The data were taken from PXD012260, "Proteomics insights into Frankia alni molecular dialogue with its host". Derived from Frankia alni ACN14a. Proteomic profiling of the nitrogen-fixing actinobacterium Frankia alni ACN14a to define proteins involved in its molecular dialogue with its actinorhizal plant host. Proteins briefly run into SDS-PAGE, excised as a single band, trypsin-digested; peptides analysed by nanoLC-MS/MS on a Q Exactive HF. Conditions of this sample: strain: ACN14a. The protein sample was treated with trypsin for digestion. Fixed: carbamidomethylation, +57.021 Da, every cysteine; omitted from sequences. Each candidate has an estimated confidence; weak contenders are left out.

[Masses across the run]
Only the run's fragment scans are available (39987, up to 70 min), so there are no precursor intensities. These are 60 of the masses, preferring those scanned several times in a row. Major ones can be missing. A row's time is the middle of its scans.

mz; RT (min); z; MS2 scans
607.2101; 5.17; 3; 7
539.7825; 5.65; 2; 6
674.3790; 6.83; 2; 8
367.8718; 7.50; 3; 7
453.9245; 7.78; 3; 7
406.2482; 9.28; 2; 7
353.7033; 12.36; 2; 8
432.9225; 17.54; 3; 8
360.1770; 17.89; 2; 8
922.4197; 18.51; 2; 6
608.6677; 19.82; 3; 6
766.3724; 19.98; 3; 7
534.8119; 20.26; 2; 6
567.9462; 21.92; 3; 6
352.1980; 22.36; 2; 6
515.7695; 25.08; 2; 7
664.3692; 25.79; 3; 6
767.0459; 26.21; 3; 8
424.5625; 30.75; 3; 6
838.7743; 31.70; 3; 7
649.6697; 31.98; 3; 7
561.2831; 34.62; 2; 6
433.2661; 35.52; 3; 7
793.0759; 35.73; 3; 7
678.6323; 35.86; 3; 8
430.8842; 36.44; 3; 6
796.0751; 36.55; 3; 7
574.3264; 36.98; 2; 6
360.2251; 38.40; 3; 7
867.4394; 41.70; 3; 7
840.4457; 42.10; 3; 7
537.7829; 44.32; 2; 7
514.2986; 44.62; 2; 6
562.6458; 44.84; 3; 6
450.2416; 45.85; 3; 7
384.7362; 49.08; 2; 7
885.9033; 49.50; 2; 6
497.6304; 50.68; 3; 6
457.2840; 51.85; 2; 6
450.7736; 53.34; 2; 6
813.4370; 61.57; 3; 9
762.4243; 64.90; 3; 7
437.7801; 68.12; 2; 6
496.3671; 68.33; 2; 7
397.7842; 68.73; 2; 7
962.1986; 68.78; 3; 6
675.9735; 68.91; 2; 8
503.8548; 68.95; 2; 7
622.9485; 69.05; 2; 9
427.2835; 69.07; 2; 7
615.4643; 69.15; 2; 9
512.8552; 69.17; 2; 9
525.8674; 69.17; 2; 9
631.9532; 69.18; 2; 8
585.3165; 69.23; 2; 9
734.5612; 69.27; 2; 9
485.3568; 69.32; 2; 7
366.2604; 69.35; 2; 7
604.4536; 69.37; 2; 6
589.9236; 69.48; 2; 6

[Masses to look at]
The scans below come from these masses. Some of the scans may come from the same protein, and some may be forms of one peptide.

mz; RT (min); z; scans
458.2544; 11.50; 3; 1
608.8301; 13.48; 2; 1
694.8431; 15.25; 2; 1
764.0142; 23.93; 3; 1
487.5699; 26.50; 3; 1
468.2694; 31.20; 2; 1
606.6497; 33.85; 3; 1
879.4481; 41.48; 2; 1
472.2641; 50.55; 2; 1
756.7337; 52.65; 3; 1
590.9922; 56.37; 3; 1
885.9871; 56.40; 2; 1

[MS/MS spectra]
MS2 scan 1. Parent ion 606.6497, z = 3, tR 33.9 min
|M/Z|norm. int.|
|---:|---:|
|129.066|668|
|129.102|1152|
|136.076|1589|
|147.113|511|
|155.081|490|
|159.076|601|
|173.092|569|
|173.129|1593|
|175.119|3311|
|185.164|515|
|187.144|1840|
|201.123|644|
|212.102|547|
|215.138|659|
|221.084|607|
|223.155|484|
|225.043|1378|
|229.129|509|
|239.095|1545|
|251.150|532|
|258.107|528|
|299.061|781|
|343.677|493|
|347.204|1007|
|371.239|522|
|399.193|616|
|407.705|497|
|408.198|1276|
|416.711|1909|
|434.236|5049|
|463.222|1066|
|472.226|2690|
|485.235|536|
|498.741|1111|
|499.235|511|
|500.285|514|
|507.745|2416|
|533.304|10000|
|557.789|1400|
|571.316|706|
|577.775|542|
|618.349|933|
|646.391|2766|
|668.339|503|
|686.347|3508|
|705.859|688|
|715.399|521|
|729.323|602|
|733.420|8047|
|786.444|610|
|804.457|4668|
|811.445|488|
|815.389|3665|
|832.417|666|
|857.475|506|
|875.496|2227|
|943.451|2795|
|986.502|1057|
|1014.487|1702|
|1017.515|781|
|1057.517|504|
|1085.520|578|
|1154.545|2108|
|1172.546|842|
Peak annotations:
y1+ +R 175.119
y3+ +TA 347.204
y4+ +S 434.236
y5+ +V 533.304
y6+ +I 646.391
y7+ +S 733.420
y8+ +A 804.457
y9+ +A 875.496
b2+ +TL 215.138
b3+ +R 371.239
b4+ +E 500.285
b5+ +A 571.316
b6+ +D 686.347
b6++ 343.677
b7+ +E 815.389
b7++ 408.198
b8+ +Q 943.451
b8++ 472.226
b9+ +A 1014.487
b9++ 507.745
b10+ +A 1085.520
b11+ +S 1172.546
y2-NH3+ 229.129
y8-H2O+ 786.444
y9-H2O+ 857.475
b6-H2O+ 668.339
b7-H2O++ 399.193
b8-H2O++ 463.222
b9-H2O++ 498.741
b9-NH3++ 499.235
b11-H2O+ 1154.545
b11-H2O++ 577.775
a2+ 187.144
TA-H2O internal 155.081
AS internal 159.076
TA internal 173.092
SI-CO internal 173.129
SI internal 201.123
EQ internal 258.107
Candidates:
* TLREADEQAASIVSTAR (confidence 99%)
Protein: Cellulose-binding protein (FRAAL5914, Q0RDD0)

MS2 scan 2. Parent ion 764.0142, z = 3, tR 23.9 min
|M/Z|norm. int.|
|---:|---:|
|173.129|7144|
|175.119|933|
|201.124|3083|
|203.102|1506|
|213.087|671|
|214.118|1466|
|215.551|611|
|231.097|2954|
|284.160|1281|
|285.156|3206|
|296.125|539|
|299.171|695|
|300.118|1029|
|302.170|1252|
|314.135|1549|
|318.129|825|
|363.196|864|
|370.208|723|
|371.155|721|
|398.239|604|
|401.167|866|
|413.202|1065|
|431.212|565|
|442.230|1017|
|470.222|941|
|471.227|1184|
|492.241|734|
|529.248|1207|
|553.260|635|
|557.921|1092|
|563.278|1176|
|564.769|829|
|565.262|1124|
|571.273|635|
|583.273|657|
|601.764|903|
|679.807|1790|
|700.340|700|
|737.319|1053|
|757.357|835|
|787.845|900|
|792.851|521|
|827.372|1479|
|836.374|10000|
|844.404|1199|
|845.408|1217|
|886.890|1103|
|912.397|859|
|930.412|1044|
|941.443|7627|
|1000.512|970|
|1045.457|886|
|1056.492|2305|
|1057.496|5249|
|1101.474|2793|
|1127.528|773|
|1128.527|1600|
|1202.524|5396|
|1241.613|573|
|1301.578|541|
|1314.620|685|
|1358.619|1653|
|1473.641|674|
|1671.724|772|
Peak annotations:
y1+ +R 175.119
y3+ +TS 363.196
y4+ +E 492.241
y5+ +A 563.278
y6+ +H 700.340
y7+ +G 757.357
y9+ +PS 941.443
y9++ 471.227
y10+ +C 1101.474
y11+ +T 1202.524
y11++ 601.764
y12+ +V 1301.578
y13+ +G 1358.619
y13++ 679.807
y14+ +D 1473.641
y14++ 737.319
y15++ +T 787.845
y16+ +P 1671.724
y16++ 836.374
y17++ +T 886.890
y18++ +S 930.412
y20++ +TE 1045.457
b2+ +SI 201.124
b3+ +T 302.170
b4+ +E 431.212
y8-NH3+ 827.372
b3-H2O+ 284.160
b4-H2O+ 413.202
a2+ 173.129
TE-CO internal 203.102
TE-H2O internal 213.087
TE internal 231.097
PTD-H2O internal 296.125
TES-H2O internal 300.118
PTD internal 314.135
TES internal 318.129
PTDG internal 371.155
PTDGV internal 470.222
PTDGVT internal 571.273
Candidates:
* SITESTPTDGVTCPSGHAETSR (confidence 99%)
Protein: Uncharacterized protein (FRAAL0719, Q0RSR7)
Likely co-fragmented peptide: VNALAPDHTATAGMR (2+, m/z 762.88): b2+ 214.118, b3+ 285.156, b4+ 398.239, y8+ 844.404, y10+ 1056.492, y11+ 1127.528

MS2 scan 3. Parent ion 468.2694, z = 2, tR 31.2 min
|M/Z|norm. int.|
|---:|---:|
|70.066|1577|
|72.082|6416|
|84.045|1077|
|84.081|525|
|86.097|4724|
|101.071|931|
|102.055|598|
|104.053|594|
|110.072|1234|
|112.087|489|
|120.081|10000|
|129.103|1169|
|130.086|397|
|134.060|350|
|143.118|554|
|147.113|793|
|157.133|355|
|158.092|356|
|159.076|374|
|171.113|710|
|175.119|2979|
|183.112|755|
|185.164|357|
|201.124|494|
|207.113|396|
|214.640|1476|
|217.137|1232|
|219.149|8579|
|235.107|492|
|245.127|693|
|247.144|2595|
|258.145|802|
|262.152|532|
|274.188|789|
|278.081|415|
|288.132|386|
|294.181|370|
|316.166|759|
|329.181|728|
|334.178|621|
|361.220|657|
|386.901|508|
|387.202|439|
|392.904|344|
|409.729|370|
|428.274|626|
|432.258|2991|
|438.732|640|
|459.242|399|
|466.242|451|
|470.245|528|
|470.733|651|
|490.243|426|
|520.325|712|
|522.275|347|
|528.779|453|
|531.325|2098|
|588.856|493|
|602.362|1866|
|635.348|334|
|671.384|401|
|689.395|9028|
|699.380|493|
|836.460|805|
Peak annotations:
y1+ +R 175.119
y2+ +S 262.152
y3+ +V 361.220
y4+ +A 432.258
y5+ +V 531.325
y6+ +A 602.362
y7+ +S 689.395
y8+ +F 836.460
b2+ +VF 247.144
b3+ +S 334.178
y1-NH3+ 158.092
y2-NH3+ 245.127
y7-H2O+ 671.384
y8-H2O++ 409.729
b3-H2O+ 316.166
b4-H2O+ 387.202
a2+ 219.149
AV-CO internal 143.118
SA internal 159.076
AV internal 171.113
FS-CO internal 207.113
FS internal 235.107
SAV internal 258.145
SAVA internal 329.181
immonium V 72.082
immonium R-NH3 112.087
immonium F 120.081
Candidates:
* VFSAVAVSR (confidence 99%)
Protein: Uncharacterized protein (FRAAL0719, Q0RSR7)

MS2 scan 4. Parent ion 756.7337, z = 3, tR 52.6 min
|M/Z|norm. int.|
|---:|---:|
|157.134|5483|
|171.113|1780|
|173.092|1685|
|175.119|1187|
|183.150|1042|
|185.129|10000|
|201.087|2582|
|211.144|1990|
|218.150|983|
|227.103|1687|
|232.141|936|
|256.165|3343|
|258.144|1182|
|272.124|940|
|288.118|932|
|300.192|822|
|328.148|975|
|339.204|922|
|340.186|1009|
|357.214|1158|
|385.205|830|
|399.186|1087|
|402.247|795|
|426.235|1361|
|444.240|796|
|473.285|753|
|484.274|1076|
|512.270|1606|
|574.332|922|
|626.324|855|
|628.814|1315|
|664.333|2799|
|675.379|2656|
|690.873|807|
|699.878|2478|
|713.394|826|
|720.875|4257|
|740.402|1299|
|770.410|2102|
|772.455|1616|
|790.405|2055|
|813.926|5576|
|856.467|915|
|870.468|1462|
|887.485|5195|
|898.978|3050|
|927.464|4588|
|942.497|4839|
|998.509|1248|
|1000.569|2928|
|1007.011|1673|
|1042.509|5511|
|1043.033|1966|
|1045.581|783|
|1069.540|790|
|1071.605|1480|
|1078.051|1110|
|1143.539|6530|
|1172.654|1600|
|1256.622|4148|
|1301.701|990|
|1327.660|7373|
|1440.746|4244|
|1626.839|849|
Peak annotations:
y1+ +R 175.119
y2+ +G 232.141
y4+ +GL 402.247
y5+ +A 473.285
y6+ +T 574.332
y7+ +T 675.379
y8+ +D 790.405
y9+ +H 927.464
y11+ +TD 1143.539
y12+ +L 1256.622
y12++ 628.814
y13+ +A 1327.660
y13++ 664.333
y14+ +I 1440.746
y14++ 720.875
y15++ +V 770.410
y16+ +S 1626.839
y16++ 813.926
y17++ +L 870.468
y18++ +G 898.978
y19++ +S 942.497
y20++ +E 1007.011
y22++ +AA 1078.051
b2+ +LA 185.129
b3+ +A 256.165
b4+ +E 385.205
y20-NH3++ 998.509
y22-NH3++ 1069.540
a2+ 157.134
a4+ 357.214
GL internal 171.113
TA internal 173.092
AE internal 201.087
SGL internal 258.144
AAE internal 272.124
AES internal 288.118
LSV internal 300.192
Candidates:
* LAAESGLSVIALTDHDTTAGLGR (confidence 99%)
Protein: Polymerase/histidinol phosphatase N-terminal domain-containing protein (FRAAL6083, Q0RCW7)
Likely co-fragmented peptide: LPETALDGAAELLAK (2+, m/z 756.42): b2+ 211.144, y2+ 218.150, b3+ 340.186, b5+ 512.270, y8+ 772.455, y9+ 887.485, y10+ 1000.569, y11+ 1071.605, y12+ 1172.654, y13+ 1301.701

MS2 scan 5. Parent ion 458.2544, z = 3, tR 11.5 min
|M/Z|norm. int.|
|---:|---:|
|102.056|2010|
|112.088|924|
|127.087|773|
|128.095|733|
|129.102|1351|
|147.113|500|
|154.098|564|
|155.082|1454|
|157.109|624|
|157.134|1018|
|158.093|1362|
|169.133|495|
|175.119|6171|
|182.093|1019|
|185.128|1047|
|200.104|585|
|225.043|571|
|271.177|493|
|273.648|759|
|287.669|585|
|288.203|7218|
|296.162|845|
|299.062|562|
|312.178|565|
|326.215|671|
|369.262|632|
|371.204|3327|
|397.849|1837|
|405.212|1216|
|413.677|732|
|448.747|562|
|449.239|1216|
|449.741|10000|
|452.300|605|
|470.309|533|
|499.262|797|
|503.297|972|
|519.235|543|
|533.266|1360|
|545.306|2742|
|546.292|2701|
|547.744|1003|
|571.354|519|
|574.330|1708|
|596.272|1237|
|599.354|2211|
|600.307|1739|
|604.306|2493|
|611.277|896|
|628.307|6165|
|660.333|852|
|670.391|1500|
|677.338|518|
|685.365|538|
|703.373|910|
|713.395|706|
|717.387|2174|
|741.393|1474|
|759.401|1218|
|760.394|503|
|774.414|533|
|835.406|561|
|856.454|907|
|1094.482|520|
Peak annotations:
y1+ +K 147.113
y4+ +ARE 503.297
y5+ +A 574.330
y5++ 287.669
y6+ +E 703.373
y7+ +A 774.414
b3+ +RIV 369.262
b4+ +T 470.309
b5+ +E 599.354
b6+ +A 670.391
y1-H2O+ 129.102
y6-H2O+ 685.365
b2-NH3++ 127.087
b4-H2O+ 452.300
a5+ 571.354
immonium E 102.056
immonium R-NH3 112.088
Candidates:
* RIVTEAEAAREK (confidence 90%)
Protein: Cellulose-binding protein (FRAAL5914, Q0RDD0)
Likely co-fragmented peptide: RVDQELR (2+, m/z 458.25): y1+ 175.119, y2+ 288.203, b3+ 371.204, b4+ 499.262, y4+ 545.306, b5+ 628.307, y5+ 660.333, b6+ 741.393, y6+ 759.401

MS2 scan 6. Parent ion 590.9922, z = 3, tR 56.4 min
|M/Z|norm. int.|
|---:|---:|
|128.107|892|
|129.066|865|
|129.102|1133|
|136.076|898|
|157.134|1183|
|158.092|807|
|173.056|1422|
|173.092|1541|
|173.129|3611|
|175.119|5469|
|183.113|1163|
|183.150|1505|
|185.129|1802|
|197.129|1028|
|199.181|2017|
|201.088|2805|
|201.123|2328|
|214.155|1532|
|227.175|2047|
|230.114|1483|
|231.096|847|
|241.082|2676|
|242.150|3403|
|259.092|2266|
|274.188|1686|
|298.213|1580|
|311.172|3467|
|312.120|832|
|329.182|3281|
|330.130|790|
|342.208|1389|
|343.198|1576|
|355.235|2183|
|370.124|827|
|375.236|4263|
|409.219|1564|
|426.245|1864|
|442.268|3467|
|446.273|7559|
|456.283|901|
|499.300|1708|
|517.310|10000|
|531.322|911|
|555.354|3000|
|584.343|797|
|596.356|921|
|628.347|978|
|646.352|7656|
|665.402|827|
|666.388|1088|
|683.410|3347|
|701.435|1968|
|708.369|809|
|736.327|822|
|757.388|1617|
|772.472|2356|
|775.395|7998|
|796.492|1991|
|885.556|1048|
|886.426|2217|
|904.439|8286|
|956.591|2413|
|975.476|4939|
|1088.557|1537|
Peak annotations:
y1+ +R 175.119
y2+ +V 274.188
y3+ +T 375.236
y4+ +A 446.273
y5+ +A 517.310
y6+ +E 646.352
y7+ +E 775.395
y8+ +E 904.439
y9+ +A 975.476
y10+ +L 1088.557
b2+ +VT 201.123
b3+ +Q 329.182
b4+ +I 442.268
b5+ +L 555.354
b6+ +Q 683.410
b7+ +L 796.492
y1-NH3+ 158.092
y5-H2O+ 499.300
y6-H2O+ 628.347
y7-H2O+ 757.388
y8-H2O+ 886.426
b2-H2O+ 183.113
b3-H2O+ 311.172
b6-H2O+ 665.402
b6-NH3+ 666.388
a2+ 173.129
LA-CO internal 157.134
AT internal 173.092
LA internal 185.129
IL-CO internal 199.181
AE internal 201.088
QI-CO internal 214.155
IL internal 227.175
TQ internal 230.114
EE-CO internal 231.096
EE-H2O internal 241.082
QI internal 242.150
EE internal 259.092
AEE-H2O internal 312.120
AEE internal 330.130
TQI internal 343.198
QIL internal 355.235
TQIL internal 456.283
Candidates:
* VTQILQLAEEEAATVR (confidence 99%)
Protein: Cellulose-binding protein (FRAAL5914, Q0RDD0)

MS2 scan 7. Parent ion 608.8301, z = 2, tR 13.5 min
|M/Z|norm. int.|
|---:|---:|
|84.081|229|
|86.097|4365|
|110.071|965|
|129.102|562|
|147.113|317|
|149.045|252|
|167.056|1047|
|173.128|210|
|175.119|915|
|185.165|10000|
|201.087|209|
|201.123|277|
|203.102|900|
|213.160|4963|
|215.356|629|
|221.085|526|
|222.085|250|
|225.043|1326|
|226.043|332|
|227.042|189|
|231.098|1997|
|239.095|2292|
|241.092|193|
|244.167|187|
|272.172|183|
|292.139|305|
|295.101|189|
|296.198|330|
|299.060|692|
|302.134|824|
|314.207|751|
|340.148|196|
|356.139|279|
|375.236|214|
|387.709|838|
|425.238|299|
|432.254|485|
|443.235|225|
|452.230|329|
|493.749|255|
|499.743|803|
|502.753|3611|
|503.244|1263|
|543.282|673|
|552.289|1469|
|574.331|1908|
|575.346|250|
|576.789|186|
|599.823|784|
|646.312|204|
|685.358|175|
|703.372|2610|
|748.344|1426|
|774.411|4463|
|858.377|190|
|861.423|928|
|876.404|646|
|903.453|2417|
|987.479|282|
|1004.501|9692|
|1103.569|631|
Against scan 5, this peptide measures about 156.10 Da lighter. Recurring here: scan 5's y1+, y5+, y6+ and y7+. Shifted by that mass: scan 5's b3+ to 213.160 (b2+ here), b4+ to 314.207 (b3+ here).
Peak annotations:
y1+ +K 147.113
y3+ +RE 432.254
y5+ +AA 574.331
y6+ +E 703.372
y7+ +A 774.411
y7++ 387.709
y8+ +E 903.453
y8++ 452.230
y9+ +T 1004.501
y9++ 502.753
y10+ +V 1103.569
y10++ 552.289
b2+ +IV 213.160
b3+ +T 314.207
y1-H2O+ 129.102
y6-H2O+ 685.358
y9-NH3+ 987.479
y9-H2O++ 493.749
y10-H2O++ 543.282
b3-H2O+ 296.198
b4-H2O+ 425.238
a2+ 185.165
precursor-H2O++ 599.823
VT-CO internal 173.128
EA internal 201.087
VT internal 201.123
TE-CO internal 203.102
TE internal 231.098
TEA internal 302.134
immonium K-NH3 84.081
immonium L/I 86.097
Candidates:
* IVTEAEAAREK (confidence 99%)
Protein: Cellulose-binding protein (FRAAL5914, Q0RDD0)

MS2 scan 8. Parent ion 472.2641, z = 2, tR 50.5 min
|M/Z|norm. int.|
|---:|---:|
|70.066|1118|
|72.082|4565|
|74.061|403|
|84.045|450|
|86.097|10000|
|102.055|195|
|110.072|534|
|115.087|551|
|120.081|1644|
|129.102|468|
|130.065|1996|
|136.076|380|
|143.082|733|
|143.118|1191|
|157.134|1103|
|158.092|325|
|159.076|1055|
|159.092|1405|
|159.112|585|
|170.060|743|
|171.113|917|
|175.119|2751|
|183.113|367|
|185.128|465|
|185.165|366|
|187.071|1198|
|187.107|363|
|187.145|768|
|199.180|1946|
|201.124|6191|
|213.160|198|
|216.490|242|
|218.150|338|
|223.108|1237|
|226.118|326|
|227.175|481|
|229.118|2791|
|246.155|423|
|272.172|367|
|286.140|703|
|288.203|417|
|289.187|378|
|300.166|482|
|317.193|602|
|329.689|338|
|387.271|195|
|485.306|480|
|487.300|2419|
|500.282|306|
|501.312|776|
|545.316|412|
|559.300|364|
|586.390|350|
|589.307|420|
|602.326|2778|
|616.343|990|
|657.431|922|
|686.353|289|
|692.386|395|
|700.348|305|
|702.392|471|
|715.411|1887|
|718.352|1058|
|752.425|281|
Peak annotations:
y1+ +R 175.119
y2+ +A 246.155
y3+ +A 317.193
y5+ +GI 487.300
y6+ +D 602.326
y7+ +L 715.411
b2+ +DL 229.118
y1-NH3+ 158.092
y3-NH3+ 300.166
a2+ 201.124
AA-CO internal 115.087
AA internal 143.082
GI-CO internal 143.118
IA-CO internal 157.134
GI internal 171.113
IA internal 185.128
LL-CO internal 199.180
LL internal 227.175
LDG internal 286.140
immonium L/I 86.097
Candidates:
* DLLDGIAAR (confidence 99%)
Protein: Regulatory protein (FRAAL0402, Q0RTM1)

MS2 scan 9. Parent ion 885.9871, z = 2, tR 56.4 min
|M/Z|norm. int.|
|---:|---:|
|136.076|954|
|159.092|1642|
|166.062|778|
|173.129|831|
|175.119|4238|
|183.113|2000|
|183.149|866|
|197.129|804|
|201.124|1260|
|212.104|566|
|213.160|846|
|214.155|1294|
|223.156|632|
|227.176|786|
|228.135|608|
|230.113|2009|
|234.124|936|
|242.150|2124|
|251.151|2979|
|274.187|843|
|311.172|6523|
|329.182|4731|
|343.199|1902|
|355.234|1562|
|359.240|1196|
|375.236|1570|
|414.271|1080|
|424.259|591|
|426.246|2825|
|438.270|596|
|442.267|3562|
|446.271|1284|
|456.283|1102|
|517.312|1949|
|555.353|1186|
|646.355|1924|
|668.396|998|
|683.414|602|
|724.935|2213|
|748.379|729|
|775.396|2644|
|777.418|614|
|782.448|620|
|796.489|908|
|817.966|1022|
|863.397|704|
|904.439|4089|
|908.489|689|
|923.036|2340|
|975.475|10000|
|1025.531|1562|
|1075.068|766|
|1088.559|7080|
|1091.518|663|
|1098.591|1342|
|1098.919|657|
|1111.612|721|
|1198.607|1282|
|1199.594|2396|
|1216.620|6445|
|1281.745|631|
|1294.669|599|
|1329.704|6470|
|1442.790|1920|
The same neutral mass as scan 6, in a different charge state and at about the same time. Shared peaks include scan 6's y3+, y4+, y5+, y6+, y7+, y8+, y9+ and y10+.
Peak annotations:
y1+ +R 175.119
y2+ +V 274.187
y3+ +T 375.236
y4+ +A 446.271
y5+ +A 517.312
y6+ +E 646.355
y7+ +E 775.396
y8+ +E 904.439
y9+ +A 975.475
y10+ +L 1088.559
y11+ +Q 1216.620
y12+ +L 1329.704
y13+ +I 1442.790
b2+ +VT 201.124
b3+ +Q 329.182
b4+ +I 442.267
b5+ +L 555.353
b6+ +Q 683.414
b7+ +L 796.489
y11-H2O+ 1198.607
y11-NH3+ 1199.594
y14-NH3++ 777.418
b2-H2O+ 183.113
b3-H2O+ 311.172
b4-H2O+ 424.259
a2+ 173.129
a4+ 414.271
TQ-H2O internal 212.104
QI-CO internal 214.155
IL internal 227.176
TQ internal 230.113
QI internal 242.150
TQI internal 343.199
QIL internal 355.234
TQIL internal 456.283
Candidates:
* VTQILQLAEEEAATVR (confidence 99%)
Protein: Cellulose-binding protein (FRAAL5914, Q0RDD0)

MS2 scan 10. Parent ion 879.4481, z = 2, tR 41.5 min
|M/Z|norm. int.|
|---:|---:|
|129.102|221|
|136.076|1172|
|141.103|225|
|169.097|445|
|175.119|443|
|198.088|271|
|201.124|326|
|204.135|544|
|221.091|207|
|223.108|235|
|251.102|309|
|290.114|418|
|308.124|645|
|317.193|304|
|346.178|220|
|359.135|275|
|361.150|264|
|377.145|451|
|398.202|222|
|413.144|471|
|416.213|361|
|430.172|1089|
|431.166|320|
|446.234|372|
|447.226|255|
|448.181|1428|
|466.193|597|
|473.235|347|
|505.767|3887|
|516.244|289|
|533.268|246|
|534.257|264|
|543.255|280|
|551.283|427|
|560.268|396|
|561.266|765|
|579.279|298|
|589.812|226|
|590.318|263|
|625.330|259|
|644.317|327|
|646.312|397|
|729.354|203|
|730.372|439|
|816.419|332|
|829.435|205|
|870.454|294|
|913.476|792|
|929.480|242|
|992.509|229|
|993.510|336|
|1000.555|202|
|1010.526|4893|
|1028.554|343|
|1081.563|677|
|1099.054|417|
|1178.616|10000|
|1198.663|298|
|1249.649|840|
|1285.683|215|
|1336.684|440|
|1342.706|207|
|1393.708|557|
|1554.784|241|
Peak annotations: none made
Candidates: unidentified

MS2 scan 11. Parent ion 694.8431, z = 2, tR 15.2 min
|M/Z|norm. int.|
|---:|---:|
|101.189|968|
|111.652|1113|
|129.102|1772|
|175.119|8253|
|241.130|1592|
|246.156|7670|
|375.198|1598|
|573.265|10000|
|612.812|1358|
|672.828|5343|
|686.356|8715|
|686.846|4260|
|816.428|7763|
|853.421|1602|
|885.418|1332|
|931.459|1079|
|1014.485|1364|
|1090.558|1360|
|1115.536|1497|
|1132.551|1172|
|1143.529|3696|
Peak annotations:
y1+ +R 175.119
y2+ +A 246.156
y3+ +E 375.198
y7+ 816.428
y8+ +D 931.459
b5+ 573.265
b9+ 1014.485
b10+ +E 1143.529
b2-NH3+ 241.130
a10+ 1115.536
Candidates:
* TREADAQLEEAR (confidence 90%)
Protein: Cellulose-binding protein (FRAAL5914, Q0RDD0)

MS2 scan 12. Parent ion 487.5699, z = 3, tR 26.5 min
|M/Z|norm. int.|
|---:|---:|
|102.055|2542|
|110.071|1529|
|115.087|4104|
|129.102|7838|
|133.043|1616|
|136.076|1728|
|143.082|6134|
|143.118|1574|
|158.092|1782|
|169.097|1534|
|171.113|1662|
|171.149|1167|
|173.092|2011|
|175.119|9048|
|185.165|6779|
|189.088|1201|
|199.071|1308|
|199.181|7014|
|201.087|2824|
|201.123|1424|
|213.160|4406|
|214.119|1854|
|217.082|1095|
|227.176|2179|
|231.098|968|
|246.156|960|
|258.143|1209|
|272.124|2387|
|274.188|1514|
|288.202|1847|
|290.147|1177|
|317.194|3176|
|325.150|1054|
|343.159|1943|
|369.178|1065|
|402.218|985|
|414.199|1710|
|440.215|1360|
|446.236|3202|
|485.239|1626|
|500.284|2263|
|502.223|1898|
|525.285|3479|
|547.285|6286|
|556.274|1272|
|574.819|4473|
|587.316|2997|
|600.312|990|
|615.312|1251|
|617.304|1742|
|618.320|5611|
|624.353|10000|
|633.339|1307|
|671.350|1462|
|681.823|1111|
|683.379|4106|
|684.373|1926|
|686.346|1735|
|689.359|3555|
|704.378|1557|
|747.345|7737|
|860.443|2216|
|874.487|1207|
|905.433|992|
Peak annotations:
y1+ +R 175.119
y2+ +A 246.156
y3+ +A 317.194
y4+ +E 446.236
y5+ +T 547.285
y6+ +A 618.320
y7+ +A 689.359
y9+ +SE 905.433
y14+++ 440.215
b2+ +AA 143.082
b3+ +A 214.119
b4+ +E 343.159
b5+ +A 414.199
b6+ +A 485.239
b7+ +A 556.274
y1-NH3+ 158.092
y6-H2O+ 600.312
y7-H2O+ 671.350
b4-H2O+ 325.150
a2+ 115.087
AAE internal 272.124
immonium E 102.055
Candidates:
* AAAEAAASEAATEAAR (confidence 99%)
Protein: Cellulose-binding protein (FRAAL5914, Q0RDD0)

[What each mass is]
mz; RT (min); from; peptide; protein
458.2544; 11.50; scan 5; RIVTEAEAAREK; Cellulose-binding protein (Q0RDD0)
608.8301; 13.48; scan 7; IVTEAEAAREK; Cellulose-binding protein (Q0RDD0)
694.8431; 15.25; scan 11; TREADAQLEEAR; Cellulose-binding protein (Q0RDD0)
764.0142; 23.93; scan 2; SITESTPTDGVTCPSGHAETSR; Uncharacterized protein (Q0RSR7)
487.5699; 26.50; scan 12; AAAEAAASEAATEAAR; Cellulose-binding protein (Q0RDD0)
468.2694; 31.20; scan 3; VFSAVAVSR; Uncharacterized protein (Q0RSR7)
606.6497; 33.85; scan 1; TLREADEQAASIVSTAR; Cellulose-binding protein (Q0RDD0)
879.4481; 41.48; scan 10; not assigned; -
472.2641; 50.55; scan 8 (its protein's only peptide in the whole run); DLLDGIAAR; Regulatory protein (Q0RTM1) (rests on one peptide)
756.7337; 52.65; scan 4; LAAESGLSVIALTDHDTTAGLGR; Polymerase/histidinol phosphatase N-terminal domain-containing protein (Q0RCW7)
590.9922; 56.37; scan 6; VTQILQLAEEEAATVR; Cellulose-binding protein (Q0RDD0)
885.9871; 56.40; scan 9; VTQILQLAEEEAATVR; Cellulose-binding protein (Q0RDD0)

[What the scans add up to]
- Scans 1, 5, 6, 7, 9, 11 and 12: 6 peptides of Cellulose-binding protein (FRAAL5914, Q0RDD0). These scans cover residues 51-66, 85-100 and 104-144 of its 238 residues.
- Scans 2 and 3: 2 peptides of Uncharacterized protein (FRAAL0719, Q0RSR7). These scans cover residues 11-41 of its 65 residues.